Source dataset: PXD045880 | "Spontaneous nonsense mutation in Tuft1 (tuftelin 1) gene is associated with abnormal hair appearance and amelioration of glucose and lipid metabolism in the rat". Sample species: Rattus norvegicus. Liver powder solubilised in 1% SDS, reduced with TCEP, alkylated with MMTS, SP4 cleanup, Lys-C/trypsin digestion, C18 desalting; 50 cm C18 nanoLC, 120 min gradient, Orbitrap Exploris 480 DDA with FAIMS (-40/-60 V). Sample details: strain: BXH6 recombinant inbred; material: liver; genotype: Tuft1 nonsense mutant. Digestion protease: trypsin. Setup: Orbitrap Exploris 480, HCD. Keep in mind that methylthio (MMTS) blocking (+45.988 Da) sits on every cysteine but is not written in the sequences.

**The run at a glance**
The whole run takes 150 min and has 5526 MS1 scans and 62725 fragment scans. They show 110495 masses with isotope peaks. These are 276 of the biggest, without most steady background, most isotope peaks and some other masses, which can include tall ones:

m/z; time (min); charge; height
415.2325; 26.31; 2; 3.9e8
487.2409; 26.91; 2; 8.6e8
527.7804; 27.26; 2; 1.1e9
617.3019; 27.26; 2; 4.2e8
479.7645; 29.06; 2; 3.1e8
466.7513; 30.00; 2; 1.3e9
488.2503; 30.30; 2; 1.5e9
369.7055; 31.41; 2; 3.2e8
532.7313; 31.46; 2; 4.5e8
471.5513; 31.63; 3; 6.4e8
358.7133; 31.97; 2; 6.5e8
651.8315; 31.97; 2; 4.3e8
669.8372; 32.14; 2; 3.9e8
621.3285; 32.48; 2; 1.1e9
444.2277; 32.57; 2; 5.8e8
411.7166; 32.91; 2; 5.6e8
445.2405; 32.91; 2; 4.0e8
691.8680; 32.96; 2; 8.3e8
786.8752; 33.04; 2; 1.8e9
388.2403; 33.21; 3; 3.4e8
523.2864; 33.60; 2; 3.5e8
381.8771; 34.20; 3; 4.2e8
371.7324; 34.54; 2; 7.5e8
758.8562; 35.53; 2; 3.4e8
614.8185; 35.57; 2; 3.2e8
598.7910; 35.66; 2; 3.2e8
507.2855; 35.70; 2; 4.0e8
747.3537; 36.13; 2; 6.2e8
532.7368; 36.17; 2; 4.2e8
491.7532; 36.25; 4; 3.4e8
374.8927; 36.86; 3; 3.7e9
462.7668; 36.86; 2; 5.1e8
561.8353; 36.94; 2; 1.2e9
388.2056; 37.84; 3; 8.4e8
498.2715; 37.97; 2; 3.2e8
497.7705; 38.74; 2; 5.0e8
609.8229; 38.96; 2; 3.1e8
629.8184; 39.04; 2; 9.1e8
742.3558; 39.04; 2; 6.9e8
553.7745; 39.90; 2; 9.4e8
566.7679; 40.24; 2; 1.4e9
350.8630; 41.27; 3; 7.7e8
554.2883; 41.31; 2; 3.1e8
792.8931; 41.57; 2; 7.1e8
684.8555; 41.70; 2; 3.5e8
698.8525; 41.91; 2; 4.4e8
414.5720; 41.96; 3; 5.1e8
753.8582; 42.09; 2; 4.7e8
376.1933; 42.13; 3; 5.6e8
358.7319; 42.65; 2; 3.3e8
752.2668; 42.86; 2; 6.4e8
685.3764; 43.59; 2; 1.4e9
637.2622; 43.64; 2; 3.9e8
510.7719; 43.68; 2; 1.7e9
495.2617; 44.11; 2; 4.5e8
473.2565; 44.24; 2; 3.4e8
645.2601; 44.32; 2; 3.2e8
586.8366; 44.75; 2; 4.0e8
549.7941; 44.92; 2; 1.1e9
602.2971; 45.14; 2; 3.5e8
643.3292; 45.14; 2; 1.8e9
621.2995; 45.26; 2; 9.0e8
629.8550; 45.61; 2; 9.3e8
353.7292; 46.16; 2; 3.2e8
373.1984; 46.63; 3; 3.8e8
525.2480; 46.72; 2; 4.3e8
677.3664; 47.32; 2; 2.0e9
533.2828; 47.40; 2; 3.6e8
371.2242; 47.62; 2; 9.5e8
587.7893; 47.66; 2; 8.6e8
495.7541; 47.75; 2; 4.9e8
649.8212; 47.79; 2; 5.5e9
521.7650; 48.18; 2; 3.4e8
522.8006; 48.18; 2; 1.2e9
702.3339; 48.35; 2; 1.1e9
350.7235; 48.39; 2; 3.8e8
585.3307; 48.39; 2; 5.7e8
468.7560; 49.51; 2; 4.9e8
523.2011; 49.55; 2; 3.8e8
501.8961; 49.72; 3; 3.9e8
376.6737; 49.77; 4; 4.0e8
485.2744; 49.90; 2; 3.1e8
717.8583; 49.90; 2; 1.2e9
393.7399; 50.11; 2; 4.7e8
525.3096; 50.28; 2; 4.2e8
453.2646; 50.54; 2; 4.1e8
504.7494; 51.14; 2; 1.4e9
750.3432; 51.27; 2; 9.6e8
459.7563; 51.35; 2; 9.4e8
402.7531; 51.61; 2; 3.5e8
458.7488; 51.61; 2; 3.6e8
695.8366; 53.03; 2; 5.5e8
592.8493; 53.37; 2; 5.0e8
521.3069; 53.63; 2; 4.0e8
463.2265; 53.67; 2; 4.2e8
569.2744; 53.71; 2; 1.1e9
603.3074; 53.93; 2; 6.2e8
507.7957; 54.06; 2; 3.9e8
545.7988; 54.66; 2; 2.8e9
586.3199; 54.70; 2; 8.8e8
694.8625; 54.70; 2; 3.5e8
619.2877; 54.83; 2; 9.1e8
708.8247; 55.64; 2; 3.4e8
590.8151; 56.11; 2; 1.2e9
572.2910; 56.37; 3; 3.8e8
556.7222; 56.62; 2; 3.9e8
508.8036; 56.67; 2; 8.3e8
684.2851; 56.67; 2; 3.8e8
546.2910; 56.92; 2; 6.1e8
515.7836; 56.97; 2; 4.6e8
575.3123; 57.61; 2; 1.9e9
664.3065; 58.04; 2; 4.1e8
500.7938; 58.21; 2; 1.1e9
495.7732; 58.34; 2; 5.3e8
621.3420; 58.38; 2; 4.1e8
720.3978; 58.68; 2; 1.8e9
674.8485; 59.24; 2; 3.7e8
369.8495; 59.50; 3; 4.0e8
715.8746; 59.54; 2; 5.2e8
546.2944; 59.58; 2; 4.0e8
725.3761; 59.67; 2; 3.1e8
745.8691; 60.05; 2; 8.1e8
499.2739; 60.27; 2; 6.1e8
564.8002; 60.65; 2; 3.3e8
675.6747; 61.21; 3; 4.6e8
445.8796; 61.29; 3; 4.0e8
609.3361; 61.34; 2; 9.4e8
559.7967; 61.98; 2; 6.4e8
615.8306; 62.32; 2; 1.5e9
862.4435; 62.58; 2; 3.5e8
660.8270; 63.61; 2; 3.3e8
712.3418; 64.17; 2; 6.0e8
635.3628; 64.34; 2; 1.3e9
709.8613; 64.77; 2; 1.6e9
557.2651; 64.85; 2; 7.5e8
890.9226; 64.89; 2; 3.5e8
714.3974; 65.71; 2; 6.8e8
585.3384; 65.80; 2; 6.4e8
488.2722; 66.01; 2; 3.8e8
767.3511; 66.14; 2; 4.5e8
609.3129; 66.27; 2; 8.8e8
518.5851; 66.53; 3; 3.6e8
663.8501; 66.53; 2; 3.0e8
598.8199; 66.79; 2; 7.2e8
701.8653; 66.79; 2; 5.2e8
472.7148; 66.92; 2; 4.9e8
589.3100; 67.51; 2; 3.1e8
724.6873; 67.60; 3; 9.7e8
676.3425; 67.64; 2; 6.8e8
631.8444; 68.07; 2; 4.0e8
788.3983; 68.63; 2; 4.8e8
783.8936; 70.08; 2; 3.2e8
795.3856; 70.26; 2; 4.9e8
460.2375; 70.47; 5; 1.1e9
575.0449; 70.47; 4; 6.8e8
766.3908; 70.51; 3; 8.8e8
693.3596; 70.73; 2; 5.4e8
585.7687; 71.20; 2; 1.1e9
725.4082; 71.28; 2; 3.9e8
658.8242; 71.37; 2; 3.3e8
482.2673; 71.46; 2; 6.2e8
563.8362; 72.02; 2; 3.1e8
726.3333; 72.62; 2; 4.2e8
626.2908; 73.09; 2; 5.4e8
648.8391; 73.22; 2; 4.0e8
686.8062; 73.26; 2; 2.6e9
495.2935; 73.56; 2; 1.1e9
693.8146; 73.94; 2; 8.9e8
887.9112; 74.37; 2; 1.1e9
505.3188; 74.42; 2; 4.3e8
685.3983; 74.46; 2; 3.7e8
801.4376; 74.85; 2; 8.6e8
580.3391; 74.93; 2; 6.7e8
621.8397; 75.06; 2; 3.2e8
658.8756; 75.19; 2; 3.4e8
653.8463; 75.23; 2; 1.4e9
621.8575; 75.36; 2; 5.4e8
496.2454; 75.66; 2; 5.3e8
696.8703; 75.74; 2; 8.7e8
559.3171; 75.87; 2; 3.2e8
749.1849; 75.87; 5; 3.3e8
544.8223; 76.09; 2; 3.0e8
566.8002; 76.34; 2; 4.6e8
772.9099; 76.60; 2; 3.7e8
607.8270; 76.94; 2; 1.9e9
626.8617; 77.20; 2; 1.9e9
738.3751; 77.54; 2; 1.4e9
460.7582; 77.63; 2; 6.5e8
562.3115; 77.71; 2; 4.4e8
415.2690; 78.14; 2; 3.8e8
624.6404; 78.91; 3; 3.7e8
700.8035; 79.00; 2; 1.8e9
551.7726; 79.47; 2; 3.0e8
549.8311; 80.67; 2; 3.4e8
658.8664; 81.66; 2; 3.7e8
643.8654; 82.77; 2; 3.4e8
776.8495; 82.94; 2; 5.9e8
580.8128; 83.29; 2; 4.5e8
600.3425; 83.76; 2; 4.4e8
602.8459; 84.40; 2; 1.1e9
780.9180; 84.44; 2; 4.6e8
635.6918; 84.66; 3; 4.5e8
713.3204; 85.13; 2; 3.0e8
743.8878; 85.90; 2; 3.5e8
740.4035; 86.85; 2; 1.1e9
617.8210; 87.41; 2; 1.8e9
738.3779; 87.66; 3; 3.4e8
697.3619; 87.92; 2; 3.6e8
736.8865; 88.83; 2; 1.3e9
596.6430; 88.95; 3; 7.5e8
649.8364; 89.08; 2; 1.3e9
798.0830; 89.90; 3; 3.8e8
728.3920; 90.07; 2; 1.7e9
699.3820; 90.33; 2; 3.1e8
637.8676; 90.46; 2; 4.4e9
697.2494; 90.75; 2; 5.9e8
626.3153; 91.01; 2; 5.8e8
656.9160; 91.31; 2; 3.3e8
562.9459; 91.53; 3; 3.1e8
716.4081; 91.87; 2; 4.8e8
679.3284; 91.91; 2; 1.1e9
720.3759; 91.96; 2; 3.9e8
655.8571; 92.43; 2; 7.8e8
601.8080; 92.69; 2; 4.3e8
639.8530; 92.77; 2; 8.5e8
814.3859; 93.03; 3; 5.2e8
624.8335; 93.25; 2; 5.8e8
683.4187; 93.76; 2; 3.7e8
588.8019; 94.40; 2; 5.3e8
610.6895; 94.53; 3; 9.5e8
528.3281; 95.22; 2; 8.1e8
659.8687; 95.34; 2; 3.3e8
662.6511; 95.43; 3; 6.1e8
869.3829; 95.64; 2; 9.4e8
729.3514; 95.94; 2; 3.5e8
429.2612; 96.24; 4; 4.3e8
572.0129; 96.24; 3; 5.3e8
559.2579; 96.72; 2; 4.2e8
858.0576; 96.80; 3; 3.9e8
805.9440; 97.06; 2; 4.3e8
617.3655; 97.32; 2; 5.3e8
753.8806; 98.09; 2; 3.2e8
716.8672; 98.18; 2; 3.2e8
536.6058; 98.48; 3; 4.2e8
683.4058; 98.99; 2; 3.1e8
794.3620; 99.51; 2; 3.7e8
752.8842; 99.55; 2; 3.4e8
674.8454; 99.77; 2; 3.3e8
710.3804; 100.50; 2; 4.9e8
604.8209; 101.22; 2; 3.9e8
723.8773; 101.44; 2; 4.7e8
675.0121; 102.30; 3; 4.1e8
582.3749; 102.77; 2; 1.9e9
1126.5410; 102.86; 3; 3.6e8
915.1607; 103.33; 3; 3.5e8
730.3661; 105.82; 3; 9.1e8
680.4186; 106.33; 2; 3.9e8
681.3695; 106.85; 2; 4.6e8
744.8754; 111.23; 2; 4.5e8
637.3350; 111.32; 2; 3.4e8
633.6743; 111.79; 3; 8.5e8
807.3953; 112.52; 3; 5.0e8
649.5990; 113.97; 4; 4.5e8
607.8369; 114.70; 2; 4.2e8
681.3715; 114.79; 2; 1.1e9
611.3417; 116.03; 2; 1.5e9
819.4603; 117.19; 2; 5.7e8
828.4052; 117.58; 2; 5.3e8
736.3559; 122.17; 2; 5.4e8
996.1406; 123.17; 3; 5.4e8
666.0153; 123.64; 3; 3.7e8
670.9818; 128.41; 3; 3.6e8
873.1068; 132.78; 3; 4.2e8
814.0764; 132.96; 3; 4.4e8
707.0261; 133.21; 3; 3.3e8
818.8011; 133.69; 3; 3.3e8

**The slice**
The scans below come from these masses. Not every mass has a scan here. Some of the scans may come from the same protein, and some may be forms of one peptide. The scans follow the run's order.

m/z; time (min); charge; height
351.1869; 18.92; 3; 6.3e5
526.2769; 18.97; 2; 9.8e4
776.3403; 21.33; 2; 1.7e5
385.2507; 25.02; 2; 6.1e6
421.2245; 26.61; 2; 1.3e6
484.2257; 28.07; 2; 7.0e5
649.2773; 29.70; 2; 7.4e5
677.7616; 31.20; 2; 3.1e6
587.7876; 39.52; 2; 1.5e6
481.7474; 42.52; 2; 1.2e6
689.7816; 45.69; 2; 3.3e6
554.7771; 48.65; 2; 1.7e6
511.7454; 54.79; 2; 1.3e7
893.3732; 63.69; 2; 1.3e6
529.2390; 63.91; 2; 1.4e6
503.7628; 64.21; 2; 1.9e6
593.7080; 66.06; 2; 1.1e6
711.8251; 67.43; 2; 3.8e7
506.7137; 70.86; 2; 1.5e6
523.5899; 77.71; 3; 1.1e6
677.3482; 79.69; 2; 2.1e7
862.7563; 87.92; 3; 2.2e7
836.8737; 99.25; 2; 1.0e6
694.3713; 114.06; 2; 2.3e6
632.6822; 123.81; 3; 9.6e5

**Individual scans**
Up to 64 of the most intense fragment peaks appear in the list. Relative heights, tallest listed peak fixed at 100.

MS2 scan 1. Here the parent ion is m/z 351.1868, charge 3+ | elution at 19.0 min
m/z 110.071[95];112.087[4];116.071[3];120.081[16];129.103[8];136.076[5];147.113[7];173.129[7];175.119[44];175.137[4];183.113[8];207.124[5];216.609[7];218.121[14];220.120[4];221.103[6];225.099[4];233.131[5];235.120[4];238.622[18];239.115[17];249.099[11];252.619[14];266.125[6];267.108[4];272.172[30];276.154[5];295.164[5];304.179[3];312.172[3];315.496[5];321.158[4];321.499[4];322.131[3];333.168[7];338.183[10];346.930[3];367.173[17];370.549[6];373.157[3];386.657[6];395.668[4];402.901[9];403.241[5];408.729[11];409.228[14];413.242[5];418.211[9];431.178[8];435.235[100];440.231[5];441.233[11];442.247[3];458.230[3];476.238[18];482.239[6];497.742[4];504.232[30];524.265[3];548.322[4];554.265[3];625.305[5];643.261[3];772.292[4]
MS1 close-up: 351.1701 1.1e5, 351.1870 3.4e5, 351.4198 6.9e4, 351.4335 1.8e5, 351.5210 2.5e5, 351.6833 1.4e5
Candidate peptides: {"THQHIPYR": "99%"}
Fragment ions: Imm-H = 110.07; Imm-R-NH3 = 112.09; Imm-Y = 136.08; y1 = 175.12; y3(2+) = 218.12; b2-H2O = 221.10; b2 = 239.12; b4(2+) = 252.62; internal HQ = 266.13; y2-NH3 = 321.16; y2 = 338.18; b3 = 367.17; y3-NH3 = 418.21; y3 = 435.24; a4 = 476.24; b4 = 504.23; y4 = 548.32

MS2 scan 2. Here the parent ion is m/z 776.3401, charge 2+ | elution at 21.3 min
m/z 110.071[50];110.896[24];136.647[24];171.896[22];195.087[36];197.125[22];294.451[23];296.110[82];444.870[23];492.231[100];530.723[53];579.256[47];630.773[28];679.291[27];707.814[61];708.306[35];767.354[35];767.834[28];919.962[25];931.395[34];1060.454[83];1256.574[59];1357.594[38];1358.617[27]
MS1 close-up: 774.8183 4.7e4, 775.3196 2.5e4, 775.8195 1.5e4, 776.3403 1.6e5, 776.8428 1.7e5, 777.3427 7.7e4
Candidate peptides: {"HGPHESSAQEPVCK": "99%"}
Fragment ions: Imm-H = 110.07; b2 = 195.09; y2 = 296.11; y4 = 492.23; b10(2+) = 530.72; b11(2+) = 579.26; y11(2+) = 630.77; y12(2+) = 679.29; y13(2+) = 707.81; precursor-NH3(2+) = 767.83; b9 = 931.40; b10 = 1060.45; b12 = 1256.57; y12 = 1357.59

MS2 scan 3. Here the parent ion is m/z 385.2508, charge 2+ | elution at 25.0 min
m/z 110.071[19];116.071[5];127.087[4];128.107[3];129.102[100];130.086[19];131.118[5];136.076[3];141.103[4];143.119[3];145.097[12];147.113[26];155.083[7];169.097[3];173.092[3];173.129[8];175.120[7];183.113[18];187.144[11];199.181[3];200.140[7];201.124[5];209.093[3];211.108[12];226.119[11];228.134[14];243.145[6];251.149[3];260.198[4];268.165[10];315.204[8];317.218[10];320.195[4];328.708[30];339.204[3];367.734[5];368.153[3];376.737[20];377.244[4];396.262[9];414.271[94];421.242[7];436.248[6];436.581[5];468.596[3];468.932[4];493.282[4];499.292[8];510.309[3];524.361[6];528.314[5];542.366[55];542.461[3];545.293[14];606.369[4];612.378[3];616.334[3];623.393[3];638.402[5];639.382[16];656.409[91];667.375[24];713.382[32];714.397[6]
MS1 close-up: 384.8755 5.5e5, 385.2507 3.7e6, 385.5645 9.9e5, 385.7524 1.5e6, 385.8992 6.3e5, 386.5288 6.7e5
Candidate peptides: not identified

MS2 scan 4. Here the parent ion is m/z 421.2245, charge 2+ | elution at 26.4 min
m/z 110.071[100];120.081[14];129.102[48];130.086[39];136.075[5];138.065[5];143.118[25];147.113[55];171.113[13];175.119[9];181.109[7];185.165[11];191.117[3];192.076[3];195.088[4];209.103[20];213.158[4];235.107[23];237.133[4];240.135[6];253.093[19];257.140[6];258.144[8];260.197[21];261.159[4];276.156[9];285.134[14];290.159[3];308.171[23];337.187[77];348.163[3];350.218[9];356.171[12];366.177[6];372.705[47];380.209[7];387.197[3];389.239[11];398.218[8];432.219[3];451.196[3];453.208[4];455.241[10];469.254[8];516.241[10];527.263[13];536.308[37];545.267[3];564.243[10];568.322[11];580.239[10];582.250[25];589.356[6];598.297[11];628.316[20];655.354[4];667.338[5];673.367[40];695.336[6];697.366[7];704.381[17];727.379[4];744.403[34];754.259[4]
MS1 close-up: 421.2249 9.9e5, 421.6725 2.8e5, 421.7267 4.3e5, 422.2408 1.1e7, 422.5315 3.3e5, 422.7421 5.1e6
Candidate peptides: {"HDLSELK": "99%"}
Fragment ions: Imm-H = 110.07; y1-H2O = 129.10; y1-NH3 = 130.09; y1 = 147.11; b2 = 253.09; y2 = 260.20; b3-H2O = 348.16; b3 = 366.18; y3 = 389.24; b4 = 453.21; b5-H2O = 564.24; b5 = 582.25; y5 = 589.36; a6 = 667.34; b6 = 695.34; y6 = 704.38

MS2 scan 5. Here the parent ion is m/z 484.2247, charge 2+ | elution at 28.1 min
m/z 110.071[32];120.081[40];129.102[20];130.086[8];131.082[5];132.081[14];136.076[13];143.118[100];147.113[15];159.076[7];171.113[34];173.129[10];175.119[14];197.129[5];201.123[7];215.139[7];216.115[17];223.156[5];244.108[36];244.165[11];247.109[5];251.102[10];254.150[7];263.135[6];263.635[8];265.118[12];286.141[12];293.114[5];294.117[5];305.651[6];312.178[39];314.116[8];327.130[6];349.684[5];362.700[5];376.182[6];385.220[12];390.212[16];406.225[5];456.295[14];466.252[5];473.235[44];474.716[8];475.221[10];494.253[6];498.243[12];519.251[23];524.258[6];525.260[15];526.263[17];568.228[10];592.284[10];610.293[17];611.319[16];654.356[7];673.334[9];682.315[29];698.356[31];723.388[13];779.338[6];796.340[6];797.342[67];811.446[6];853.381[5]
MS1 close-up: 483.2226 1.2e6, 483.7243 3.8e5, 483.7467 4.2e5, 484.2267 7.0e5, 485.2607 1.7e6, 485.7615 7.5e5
Candidate peptides: {"GLDYESQR": "90%"}
Fragment ions: Imm-Y = 136.08; a2 = 143.12; b2 = 171.11; y1 = 175.12; b3 = 286.14; y3 = 390.21; precursor-H2O(2+) = 475.22; y4 = 519.25; y5 = 682.32; y6-H2O = 779.34; y6 = 797.34

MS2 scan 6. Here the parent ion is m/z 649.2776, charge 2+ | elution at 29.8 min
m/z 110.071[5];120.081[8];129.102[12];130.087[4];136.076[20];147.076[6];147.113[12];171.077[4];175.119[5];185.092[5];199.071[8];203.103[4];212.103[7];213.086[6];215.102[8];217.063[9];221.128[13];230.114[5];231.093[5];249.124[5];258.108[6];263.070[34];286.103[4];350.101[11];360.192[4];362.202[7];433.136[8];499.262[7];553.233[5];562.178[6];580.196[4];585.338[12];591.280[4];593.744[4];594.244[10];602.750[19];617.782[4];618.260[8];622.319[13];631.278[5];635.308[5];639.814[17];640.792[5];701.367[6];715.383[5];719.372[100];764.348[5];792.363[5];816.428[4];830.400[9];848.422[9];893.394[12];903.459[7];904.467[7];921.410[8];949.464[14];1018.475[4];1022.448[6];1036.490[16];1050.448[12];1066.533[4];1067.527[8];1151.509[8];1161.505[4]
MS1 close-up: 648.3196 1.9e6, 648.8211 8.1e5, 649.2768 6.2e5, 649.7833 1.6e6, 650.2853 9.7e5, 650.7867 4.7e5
Candidate peptides: {"SSTEEEMEVEK": "90%"}
Fragment ions: y1-H2O = 129.10; y1-NH3 = 130.09; a2 = 147.08; y1 = 147.11; b3-H2O = 258.11; y5 = 635.31; y6 = 764.35; y7 = 893.39
Probable co-eluting peptide: M(+15.99)DSTEPPYSQK (2+), giving b2 = 263.07; b3 = 350.10; y3 = 362.20; b5 = 580.20; y5 = 622.32; y6 = 719.37; y7 = 848.42; y8 = 949.46; y9 = 1036.49

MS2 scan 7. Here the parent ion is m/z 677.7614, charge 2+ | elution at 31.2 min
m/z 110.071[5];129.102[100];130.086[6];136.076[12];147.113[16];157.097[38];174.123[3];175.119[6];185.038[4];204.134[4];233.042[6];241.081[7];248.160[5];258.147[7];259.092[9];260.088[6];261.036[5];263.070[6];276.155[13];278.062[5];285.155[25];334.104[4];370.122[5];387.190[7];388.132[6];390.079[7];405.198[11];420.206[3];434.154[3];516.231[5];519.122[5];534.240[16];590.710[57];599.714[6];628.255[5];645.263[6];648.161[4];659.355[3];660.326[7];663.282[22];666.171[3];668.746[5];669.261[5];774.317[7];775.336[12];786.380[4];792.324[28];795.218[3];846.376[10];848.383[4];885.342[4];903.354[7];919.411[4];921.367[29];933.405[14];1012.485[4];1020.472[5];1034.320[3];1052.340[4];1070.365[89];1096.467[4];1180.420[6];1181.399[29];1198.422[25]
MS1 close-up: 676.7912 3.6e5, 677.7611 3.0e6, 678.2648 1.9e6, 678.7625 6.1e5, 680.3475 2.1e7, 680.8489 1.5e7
Candidate peptides: {"GVQCEEEEEEK": "99%"}
Fragment ions: a2 = 129.10; y1-NH3 = 130.09; y1 = 147.11; b2 = 157.10; internal EE-H2O = 241.08; y2-H2O = 258.15; internal EE = 259.09; y2 = 276.16; internal QC = 278.06; b3 = 285.16; internal EEE-H2O = 370.12; y3-H2O = 387.19; internal EEE = 388.13; y3 = 405.20; b4 = 434.15; y4-H2O = 516.23; y4 = 534.24; y9-H2O(2+) = 590.71; y9(2+) = 599.71; y5 = 663.28; y6-H2O = 774.32; y6 = 792.32; y7-H2O = 903.35; y7 = 921.37; y8 = 1070.37; y9-H2O = 1180.42; y9-NH3 = 1181.40; y9 = 1198.42

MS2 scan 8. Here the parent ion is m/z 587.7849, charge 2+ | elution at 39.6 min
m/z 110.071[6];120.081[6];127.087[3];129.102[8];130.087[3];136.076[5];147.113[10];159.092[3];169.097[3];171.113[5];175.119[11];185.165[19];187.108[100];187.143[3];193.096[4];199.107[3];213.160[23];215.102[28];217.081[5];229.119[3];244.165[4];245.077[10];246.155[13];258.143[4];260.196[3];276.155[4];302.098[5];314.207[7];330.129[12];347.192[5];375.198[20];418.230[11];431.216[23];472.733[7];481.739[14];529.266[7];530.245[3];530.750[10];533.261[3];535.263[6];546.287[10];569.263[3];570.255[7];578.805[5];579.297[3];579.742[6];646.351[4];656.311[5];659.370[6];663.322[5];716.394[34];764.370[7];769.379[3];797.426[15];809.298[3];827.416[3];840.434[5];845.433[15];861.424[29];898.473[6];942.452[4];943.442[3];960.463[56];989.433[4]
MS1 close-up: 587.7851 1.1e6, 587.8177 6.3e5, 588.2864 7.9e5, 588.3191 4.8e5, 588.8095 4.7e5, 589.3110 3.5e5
Candidate peptides: {"DVDEGLQAAEK": "99%"}
Fragment ions: y1-H2O = 129.10; y1-NH3 = 130.09; y1 = 147.11; internal GL = 171.11; a2 = 187.11; b2 = 215.10; internal DE-CO = 217.08; internal DE = 245.08; y2-H2O = 258.14; y2 = 276.16; internal DEG = 302.10; b3 = 330.13; y3 = 347.19; y4 = 418.23; y5-NH3 = 529.27; y5 = 546.29; y6 = 659.37; y7 = 716.39; y8 = 845.43; y9-H2O = 942.45; y9-NH3 = 943.44; y9 = 960.46

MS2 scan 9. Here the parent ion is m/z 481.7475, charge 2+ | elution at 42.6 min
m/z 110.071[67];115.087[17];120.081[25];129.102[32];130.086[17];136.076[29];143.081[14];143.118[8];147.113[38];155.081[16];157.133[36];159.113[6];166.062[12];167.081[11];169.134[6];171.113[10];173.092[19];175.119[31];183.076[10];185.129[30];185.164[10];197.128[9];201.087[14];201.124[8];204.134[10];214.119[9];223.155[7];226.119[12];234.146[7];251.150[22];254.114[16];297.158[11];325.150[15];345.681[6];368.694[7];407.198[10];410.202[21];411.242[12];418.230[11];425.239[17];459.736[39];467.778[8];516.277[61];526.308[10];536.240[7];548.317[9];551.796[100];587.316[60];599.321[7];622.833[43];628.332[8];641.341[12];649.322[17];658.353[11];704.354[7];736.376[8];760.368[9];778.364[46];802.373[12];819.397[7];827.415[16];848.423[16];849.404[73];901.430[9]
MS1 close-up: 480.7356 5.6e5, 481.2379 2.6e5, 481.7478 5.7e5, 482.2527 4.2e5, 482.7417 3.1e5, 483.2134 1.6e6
Candidate peptides: {"IAELEMEK": "98%"}
Fragment ions: y1-H2O = 129.10; y1-NH3 = 130.09; y1 = 147.11; a2 = 157.13; b2 = 185.13; y3 = 407.20; y4 = 536.24; y5 = 649.32; y6 = 778.36; y7 = 849.40

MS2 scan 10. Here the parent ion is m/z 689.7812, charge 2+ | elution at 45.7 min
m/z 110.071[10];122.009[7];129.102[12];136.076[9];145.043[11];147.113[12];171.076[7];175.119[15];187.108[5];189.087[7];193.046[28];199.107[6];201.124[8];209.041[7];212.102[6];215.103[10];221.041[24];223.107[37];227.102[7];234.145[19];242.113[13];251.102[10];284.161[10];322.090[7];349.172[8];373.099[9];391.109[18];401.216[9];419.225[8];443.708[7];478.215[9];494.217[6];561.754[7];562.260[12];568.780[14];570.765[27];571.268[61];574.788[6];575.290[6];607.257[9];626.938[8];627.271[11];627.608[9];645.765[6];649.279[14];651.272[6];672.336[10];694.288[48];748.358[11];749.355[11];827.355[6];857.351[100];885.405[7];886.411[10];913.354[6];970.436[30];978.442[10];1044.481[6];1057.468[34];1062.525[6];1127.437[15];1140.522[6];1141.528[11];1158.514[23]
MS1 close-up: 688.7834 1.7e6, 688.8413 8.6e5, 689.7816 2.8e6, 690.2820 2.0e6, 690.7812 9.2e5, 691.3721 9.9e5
Candidate peptides: {"ACTSLYSEEDSK": "99%"}
Fragment ions: y1-H2O = 129.10; Imm-Y = 136.08; y1 = 147.11; internal TS-H2O = 171.08; internal TS = 189.09; a2 = 193.05; internal SL = 201.12; b2 = 221.04; internal YS-CO = 223.11; y2 = 234.15; internal YS = 251.10; b3 = 322.09; y3 = 349.17; b4-H2O = 391.11; y4 = 478.22; y5 = 607.26; y6 = 694.29; y7 = 857.35; y8 = 970.44; y9 = 1057.47; y10 = 1158.51

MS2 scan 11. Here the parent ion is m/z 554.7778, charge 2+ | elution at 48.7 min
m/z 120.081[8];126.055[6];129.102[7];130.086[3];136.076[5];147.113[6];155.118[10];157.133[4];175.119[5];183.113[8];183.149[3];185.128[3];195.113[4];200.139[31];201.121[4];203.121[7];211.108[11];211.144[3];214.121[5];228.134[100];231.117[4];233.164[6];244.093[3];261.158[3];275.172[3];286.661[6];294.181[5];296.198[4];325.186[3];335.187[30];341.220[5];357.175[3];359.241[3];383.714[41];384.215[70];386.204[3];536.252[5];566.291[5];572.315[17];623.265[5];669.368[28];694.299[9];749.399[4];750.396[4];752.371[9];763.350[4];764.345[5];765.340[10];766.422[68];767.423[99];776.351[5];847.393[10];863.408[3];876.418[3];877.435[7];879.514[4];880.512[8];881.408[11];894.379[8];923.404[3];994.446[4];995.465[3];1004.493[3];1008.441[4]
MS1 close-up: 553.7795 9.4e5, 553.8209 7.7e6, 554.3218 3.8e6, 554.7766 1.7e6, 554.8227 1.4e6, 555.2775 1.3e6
Candidate peptides: {"NLEWYQQK": "98%"}
Fragment ions: y1-H2O = 129.10; y1-NH3 = 130.09; Imm-Y = 136.08; y1 = 147.11; a2 = 200.14; b2-NH3 = 211.11; b2 = 228.13; y2 = 275.17; b3 = 357.18; y3-NH3 = 386.20; y4 = 566.29; y5 = 752.37; y6-H2O = 863.41; y6 = 881.41
Probable co-eluting peptide: INIPPPSVNR (2+), giving y1 = 175.12; b3 = 341.22; y5 = 572.32; y6 = 669.37; y7 = 766.42

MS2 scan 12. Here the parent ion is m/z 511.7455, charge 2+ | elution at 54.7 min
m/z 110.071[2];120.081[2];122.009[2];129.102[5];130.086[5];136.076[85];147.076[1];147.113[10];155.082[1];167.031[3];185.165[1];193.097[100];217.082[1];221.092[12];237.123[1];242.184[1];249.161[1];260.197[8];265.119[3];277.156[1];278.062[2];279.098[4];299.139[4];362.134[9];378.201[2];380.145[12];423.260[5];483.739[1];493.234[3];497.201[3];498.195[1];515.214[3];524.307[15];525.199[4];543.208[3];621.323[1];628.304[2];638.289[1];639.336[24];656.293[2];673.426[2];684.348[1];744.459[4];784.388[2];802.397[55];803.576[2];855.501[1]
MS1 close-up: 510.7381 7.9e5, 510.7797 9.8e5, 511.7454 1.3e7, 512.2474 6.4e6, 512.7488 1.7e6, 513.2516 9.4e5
Candidate peptides: {"GYYDTYLK": "99%"}
Fragment ions: y1-H2O = 129.10; y1-NH3 = 130.09; Imm-Y = 136.08; y1 = 147.11; a2 = 193.10; internal DT = 217.08; b2 = 221.09; internal TY-CO = 237.12; y2-H2O = 242.18; internal YL-CO = 249.16; y2 = 260.20; internal TY = 265.12; internal YL = 277.16; internal YD = 279.10; internal YDT-H2O = 362.13; internal TYL = 378.20; internal YDT = 380.15; y3 = 423.26; y4 = 524.31; internal YYDT = 543.21; y5-H2O = 621.32; y5 = 639.34; y6-H2O = 784.39; y6 = 802.40

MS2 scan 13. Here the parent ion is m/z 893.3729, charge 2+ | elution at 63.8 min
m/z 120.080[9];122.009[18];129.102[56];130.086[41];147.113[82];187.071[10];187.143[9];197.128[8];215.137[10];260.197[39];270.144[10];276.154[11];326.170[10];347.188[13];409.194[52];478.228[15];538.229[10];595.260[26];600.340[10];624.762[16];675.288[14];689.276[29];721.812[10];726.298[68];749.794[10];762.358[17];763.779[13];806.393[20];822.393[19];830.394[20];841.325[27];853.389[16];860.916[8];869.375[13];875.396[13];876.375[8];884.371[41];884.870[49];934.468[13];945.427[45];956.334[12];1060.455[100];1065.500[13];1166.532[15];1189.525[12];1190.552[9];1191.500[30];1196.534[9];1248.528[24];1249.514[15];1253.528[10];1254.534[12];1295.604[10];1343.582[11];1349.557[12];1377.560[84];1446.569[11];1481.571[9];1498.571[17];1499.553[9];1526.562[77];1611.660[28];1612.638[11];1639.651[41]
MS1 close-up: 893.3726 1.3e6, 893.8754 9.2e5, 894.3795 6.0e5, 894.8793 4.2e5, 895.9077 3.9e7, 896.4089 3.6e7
Candidate peptides: {"SSLGVRDDDDMGECLK": "99%"}
Fragment ions: y1-H2O = 129.10; y1-NH3 = 130.09; y1 = 147.11; internal GE = 187.07; y2 = 260.20; b3-H2O = 270.14; y3 = 409.19; y4 = 538.23; y5 = 595.26; b6 = 600.34; b12(2+) = 624.76; b13(2+) = 689.28; y6 = 726.30; y13(2+) = 749.79; b14(2+) = 763.78; b8 = 830.39; y7 = 841.33; precursor-H2O(2+) = 884.37; precursor-NH3(2+) = 884.87; b9 = 945.43; y8 = 956.33; b10 = 1060.46; b11 = 1191.50; b12 = 1248.53; a13 = 1349.56; b13 = 1377.56; y13-NH3 = 1481.57; y13 = 1498.57; b14 = 1526.56; y14 = 1611.66; b15 = 1639.65

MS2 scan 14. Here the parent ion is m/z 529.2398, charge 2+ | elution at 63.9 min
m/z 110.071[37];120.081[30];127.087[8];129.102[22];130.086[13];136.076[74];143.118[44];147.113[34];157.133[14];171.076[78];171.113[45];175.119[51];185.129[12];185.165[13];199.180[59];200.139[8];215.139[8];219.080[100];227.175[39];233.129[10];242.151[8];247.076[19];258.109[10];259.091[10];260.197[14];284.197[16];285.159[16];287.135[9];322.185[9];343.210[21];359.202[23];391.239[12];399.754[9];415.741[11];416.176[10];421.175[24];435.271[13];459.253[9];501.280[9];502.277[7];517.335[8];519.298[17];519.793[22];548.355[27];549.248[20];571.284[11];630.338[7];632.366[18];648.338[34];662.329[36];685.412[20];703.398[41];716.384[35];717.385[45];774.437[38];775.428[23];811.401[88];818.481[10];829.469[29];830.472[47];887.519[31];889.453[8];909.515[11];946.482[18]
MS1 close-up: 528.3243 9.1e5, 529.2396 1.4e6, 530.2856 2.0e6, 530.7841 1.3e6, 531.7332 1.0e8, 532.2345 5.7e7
Candidate peptides: {"DMYEQMLK": "99%"}
Fragment ions: y1-H2O = 129.10; y1-NH3 = 130.09; Imm-Y = 136.08; y1 = 147.11; a2 = 219.08; b2 = 247.08; y2 = 260.20; y3 = 391.24; internal YEQ = 421.18; y4 = 519.30; y5 = 648.34; y6 = 811.40

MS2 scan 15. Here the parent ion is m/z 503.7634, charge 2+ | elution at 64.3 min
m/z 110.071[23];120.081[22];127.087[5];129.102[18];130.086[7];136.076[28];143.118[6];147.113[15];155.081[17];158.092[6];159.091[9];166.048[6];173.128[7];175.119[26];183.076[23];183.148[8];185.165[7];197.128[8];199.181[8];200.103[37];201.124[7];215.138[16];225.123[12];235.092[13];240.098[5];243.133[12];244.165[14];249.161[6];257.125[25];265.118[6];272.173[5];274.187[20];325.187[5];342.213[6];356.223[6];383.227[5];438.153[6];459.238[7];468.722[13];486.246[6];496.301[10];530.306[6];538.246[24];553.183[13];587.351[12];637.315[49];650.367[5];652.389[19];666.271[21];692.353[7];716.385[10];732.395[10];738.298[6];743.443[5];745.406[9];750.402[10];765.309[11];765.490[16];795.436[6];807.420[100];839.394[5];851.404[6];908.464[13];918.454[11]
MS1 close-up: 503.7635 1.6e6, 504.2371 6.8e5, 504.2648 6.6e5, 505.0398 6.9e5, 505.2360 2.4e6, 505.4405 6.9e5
Candidate peptides: {"AQGIVTCLR": "99%"}
Fragment ions: y1-NH3 = 158.09; y1 = 175.12; b2-NH3 = 183.08; b2 = 200.10; b3-NH3 = 240.10; b3 = 257.13; y8-H2O(2+) = 459.24; y4 = 538.25; y5 = 637.32; y6-H2O = 732.40; y6 = 750.40; y7 = 807.42; y8-NH3 = 918.45

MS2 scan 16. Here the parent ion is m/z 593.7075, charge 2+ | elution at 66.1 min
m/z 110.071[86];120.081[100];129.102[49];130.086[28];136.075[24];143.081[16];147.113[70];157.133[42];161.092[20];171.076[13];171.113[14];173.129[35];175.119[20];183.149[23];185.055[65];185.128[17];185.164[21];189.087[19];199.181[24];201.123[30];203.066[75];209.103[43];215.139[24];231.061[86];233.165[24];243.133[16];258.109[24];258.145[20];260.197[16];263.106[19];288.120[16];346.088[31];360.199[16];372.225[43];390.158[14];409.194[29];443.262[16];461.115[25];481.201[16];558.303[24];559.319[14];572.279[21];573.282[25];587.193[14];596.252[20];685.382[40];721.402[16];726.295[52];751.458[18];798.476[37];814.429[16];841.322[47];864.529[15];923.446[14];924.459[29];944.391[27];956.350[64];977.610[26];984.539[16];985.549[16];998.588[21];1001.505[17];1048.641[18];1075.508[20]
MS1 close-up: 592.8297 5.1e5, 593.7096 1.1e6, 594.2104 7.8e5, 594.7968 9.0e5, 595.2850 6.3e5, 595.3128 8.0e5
Against scan 13, the neutral mass is about 599.33 Da lighter. Shared peaks include scan 13's y1, y2, y3, y6, y7 and y8. Moved by the same mass: that scan's b8 to 231.06 (b2 here), b9 to 346.09 (b3 here), b10 to 461.12 (b4 here).
Candidate peptides: {"DDDDMGECLK": "99%"}
Fragment ions: y1-H2O = 129.10; y1-NH3 = 130.09; y1 = 147.11; a2 = 203.07; b2 = 231.06; y2 = 260.20; b3 = 346.09; y3 = 409.19; b4 = 461.12; y6 = 726.30; y7 = 841.32; y8 = 956.35

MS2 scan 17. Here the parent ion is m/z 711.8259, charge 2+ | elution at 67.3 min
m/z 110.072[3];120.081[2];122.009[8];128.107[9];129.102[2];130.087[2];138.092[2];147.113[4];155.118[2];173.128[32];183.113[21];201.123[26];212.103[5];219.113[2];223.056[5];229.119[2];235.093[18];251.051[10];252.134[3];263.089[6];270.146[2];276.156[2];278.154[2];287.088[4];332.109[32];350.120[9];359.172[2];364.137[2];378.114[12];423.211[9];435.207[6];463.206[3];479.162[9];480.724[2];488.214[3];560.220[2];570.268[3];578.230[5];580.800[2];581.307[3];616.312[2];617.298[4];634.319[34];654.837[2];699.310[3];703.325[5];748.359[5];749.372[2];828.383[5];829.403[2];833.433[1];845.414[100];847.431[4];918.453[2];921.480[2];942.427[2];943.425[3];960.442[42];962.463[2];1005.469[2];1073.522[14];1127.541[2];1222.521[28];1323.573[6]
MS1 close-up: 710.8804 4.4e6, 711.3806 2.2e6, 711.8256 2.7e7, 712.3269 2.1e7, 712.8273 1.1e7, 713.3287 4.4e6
Candidate peptides: {"VTCIDPNPNFEK": "99%"}
Fragment ions: Imm-F = 120.08; y1-H2O = 129.10; y1-NH3 = 130.09; y1 = 147.11; a2 = 173.13; b2-H2O = 183.11; b2 = 201.12; internal PN = 212.10; internal TC-CO = 223.06; internal ID = 229.12; internal CI-CO = 235.09; internal TC = 251.05; internal CI = 263.09; y2 = 276.16; b3-H2O = 332.11; b3 = 350.12; internal PNF = 359.17; internal TCI = 364.14; internal CID = 378.11; y7(2+) = 423.21; a4 = 435.21; b4 = 463.21; internal TCID = 479.16; y8(2+) = 480.72; internal PNFE = 488.21; b5-H2O = 560.22; internal PNPNF = 570.27; b5 = 578.23; y5-H2O = 616.31; y5-NH3 = 617.30; y5 = 634.32; internal PNPNFE = 699.31; y6 = 748.36; y7-NH3 = 828.38; y7 = 845.41; y8-H2O = 942.43; y8 = 960.44; y9 = 1073.52; y10 = 1222.52; y11 = 1323.57

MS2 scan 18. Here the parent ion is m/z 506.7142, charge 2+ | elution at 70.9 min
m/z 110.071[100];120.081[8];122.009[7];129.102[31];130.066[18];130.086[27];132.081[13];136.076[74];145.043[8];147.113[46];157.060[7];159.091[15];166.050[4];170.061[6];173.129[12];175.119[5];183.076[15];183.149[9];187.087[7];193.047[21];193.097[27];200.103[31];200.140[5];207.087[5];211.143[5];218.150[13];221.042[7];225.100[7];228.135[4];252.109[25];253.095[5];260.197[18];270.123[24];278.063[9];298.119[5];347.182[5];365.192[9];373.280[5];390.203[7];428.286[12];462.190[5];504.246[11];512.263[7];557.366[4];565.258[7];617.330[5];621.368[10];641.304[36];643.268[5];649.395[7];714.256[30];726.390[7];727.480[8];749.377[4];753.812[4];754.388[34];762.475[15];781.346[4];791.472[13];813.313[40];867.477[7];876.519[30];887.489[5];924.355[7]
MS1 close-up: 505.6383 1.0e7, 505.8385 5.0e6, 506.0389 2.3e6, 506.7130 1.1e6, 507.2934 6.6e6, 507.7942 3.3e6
Candidate peptides: {"AQVCQLCR": "90%"}
Fragment ions: y1 = 175.12; b2-NH3 = 183.08; b2 = 200.10; y4 = 565.26; y5 = 714.26; y7-NH3 = 924.36

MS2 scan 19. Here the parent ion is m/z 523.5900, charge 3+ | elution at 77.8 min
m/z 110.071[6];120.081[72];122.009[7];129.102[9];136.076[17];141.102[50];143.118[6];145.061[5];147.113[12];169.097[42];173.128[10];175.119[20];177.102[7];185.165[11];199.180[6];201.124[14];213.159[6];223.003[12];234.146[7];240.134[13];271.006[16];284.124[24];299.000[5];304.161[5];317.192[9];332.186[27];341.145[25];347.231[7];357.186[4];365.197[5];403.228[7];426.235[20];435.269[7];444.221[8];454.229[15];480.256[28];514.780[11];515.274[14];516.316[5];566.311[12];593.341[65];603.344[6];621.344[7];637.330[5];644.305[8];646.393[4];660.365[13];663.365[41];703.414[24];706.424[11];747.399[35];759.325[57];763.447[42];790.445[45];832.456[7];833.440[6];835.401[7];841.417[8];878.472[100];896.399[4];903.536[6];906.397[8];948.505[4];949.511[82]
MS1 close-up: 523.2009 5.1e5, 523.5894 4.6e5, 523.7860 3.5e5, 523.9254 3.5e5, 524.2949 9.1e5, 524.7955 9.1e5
Candidate peptides: {"RAESAEDFPMLFR": "99%"}
Fragment ions: Imm-F = 120.08; y1 = 175.12; y5(2+) = 332.19; b3 = 357.19; y3 = 435.27; b4 = 444.22; y7-H2O(2+) = 454.23; y4 = 566.31; b6 = 644.31; y5 = 663.37; b7 = 759.33; b8 = 906.40

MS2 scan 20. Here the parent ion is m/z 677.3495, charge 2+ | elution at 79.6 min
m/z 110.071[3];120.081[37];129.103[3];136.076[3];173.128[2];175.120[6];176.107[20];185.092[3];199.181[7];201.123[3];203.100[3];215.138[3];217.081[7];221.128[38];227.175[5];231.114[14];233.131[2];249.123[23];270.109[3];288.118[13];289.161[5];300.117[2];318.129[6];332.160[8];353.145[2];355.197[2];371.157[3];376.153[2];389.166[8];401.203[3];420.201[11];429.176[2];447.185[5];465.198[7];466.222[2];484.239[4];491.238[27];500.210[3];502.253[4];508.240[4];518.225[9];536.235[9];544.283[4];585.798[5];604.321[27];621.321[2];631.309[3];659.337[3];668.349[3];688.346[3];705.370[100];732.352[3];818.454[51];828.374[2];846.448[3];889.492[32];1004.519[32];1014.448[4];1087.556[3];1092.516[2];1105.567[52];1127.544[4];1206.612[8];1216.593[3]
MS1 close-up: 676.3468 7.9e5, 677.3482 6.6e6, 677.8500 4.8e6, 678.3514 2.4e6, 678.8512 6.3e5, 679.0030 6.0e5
Candidate peptides: {"FTTDAITLAMNR": "99%"}
Fragment ions: Imm-F = 120.08; y1 = 175.12; internal IT = 215.14; internal TD = 217.08; a2 = 221.13; b2-H2O = 231.11; b2 = 249.12; internal TDA-H2O = 270.11; internal TDA = 288.12; y2 = 289.16; internal TTD-H2O = 300.12; internal TTD = 318.13; b3-H2O = 332.16; internal TTDA = 389.17; internal TDAI = 401.20; y3 = 420.20; b4-H2O = 447.19; b4 = 465.20; y4 = 491.24; a5 = 508.24; b5-H2O = 518.23; b5 = 536.24; y10-H2O(2+) = 544.28; y5 = 604.32; b6-H2O = 631.31; y6-NH3 = 688.35; y6 = 705.37; b7-H2O = 732.35; y7 = 818.45; y8 = 889.49; y9 = 1004.52; y10-H2O = 1087.56; y10 = 1105.57; y11 = 1206.61

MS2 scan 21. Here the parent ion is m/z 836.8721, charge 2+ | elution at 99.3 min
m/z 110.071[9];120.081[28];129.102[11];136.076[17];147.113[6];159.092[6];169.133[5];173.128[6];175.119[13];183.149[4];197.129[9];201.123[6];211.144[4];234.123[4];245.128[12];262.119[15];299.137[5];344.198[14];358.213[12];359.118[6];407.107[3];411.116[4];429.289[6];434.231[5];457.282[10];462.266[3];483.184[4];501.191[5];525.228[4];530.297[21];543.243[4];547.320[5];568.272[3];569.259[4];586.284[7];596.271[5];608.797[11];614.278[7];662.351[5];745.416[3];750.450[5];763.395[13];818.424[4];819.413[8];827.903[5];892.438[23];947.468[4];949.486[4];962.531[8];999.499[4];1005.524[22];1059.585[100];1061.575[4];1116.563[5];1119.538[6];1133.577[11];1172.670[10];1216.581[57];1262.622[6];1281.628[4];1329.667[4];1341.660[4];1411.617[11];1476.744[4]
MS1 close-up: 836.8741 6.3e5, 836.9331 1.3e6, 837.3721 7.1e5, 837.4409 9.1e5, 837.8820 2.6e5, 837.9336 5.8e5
Candidate peptides: {"FNCEQLETDLTASR": "99%"}
Fragment ions: Imm-F = 120.08; y1 = 175.12; a2 = 234.12; b2 = 262.12; internal CEQ = 407.11; b3 = 411.12; y4 = 434.23; y5-NH3 = 530.30; y5 = 547.32; y6 = 662.35; y7 = 763.40; y8 = 892.44; y9 = 1005.52; y10-NH3 = 1116.56; y10 = 1133.58; y11 = 1262.62; y12 = 1411.62
Probable co-eluting peptide: VPFLPGDSDLDQLTR (2+), giving b2 = 197.13; b3 = 344.20; b4 = 457.28; y6 = 745.42; y11 = 1216.58; y12 = 1329.67

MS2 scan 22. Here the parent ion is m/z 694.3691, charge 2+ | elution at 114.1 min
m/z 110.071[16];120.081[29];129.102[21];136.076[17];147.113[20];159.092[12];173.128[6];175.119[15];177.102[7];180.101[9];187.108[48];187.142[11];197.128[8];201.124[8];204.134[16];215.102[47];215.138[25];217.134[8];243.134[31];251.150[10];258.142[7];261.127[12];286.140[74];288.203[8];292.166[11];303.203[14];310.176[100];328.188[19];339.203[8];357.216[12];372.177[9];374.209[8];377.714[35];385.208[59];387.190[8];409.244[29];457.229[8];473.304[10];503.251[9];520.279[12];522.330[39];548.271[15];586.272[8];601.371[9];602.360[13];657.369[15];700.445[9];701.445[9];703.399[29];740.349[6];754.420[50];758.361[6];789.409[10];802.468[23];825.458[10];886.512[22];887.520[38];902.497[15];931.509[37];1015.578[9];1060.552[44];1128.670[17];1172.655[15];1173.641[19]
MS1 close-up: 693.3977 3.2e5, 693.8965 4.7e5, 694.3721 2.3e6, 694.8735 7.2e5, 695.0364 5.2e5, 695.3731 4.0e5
Candidate peptides: {"DVIEEVTEAVVGK": "99%"}
Fragment ions: y1-H2O = 129.10; y1 = 147.11; a2 = 187.11; y2 = 204.13; b2 = 215.10; y3 = 303.20; b3-H2O = 310.18; b3 = 328.19; internal IEE = 372.18; b4 = 457.23; y5 = 473.30; b5 = 586.27; y7 = 703.40; y8 = 802.47; y9 = 931.51; y10 = 1060.55; y11 = 1173.64

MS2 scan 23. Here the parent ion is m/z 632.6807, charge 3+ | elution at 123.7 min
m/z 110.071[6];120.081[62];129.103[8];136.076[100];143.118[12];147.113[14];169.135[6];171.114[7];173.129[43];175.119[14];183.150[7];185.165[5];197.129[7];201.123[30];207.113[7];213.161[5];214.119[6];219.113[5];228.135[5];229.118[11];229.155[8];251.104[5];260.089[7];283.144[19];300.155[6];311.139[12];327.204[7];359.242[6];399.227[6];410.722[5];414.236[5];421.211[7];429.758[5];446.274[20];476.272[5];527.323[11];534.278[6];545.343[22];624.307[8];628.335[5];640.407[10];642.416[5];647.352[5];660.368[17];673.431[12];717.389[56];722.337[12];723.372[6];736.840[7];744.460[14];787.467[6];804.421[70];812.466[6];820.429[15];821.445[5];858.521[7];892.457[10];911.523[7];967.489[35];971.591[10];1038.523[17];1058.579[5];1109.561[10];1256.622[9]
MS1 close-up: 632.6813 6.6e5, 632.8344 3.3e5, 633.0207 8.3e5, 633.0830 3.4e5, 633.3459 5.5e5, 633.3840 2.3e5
Candidate peptides: {"TVVNLLFAAYSGDVSALR": "99%"}
Fragment ions: Imm-F = 120.08; Imm-Y = 136.08; a2 = 173.13; y1 = 175.12; b2 = 201.12; internal VN = 214.12; internal FA = 219.11; internal NL = 228.14; internal YS = 251.10; internal SGD = 260.09; internal VNL = 327.20; y3 = 359.24; b4 = 414.24; y4 = 446.27; b5 = 527.32; y5 = 545.34; b6 = 640.41; y6 = 660.37; y7 = 717.39; b7 = 787.47; y8 = 804.42; b8 = 858.52; b9-H2O = 911.52; y9 = 967.49; y10 = 1038.52; y11 = 1109.56; y12 = 1256.62

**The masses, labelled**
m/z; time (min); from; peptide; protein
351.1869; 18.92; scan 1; THQHIPYR; Csnk1d
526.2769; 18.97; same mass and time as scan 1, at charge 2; THQHIPYR; Csnk1d
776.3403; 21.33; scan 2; HGPHESSAQEPVCK; Golgb1
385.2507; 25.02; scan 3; unassigned; -
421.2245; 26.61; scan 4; HDLSELK; Golgb1
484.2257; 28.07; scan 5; GLDYESQR; Golgb1
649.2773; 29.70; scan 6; SSTEEEMEVEK; Golgb1
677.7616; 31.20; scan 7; GVQCEEEEEEK; Gphn
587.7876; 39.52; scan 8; DVDEGLQAAEK; Acacb
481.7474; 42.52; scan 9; IAELEMEK; Golgb1
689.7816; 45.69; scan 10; ACTSLYSEEDSK; Acacb
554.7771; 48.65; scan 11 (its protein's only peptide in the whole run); NLEWYQQK; Ig-like domain-containing protein (D3ZMS7) (rests on one peptide)
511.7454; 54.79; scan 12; GYYDTYLK; Mthfs
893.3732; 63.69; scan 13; SSLGVRDDDDMGECLK; Irgm
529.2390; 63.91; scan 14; DMYEQMLK; Acacb
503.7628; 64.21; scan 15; AQGIVTCLR; Ndufaf6
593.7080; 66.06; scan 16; DDDDMGECLK; Irgm
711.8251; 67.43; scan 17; VTCIDPNPNFEK; Tmt1a
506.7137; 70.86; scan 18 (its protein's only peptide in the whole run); AQVCQLCR; Rufy3 (rests on one peptide)
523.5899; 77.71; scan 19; RAESAEDFPMLFR; Acacb
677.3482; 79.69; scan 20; FTTDAITLAMNR; Psmb9
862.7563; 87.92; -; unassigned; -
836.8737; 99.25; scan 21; FNCEQLETDLTASR; Golgb1
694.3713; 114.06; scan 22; DVIEEVTEAVVGK; Golgb1
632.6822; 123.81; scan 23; TVVNLLFAAYSGDVSALR; Gls2

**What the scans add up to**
- Scans 2, 4, 5, 6, 9, 21 and 22: 7 peptides of Golgin B1 (Golgb1, G3V6A8). These scans cover residues 136-146, 773-780, 952-965, 1761-1773, 1826-1833, 2331-2344 and 3117-3123 of its 3228 residues.
- Scans 8, 10, 14 and 19: 4 peptides of acetyl-CoA carboxylase (Acacb, A0A0G2K1F2). These scans cover residues 433-443, 463-475, 1420-1431 and 2191-2198 of its 2483 residues.
- Scans 13 and 16: 2 peptides of Immunity-related GTPase family M protein (Irgm, Q6AYC2). These scans cover residues 292-307 of its 411 residues.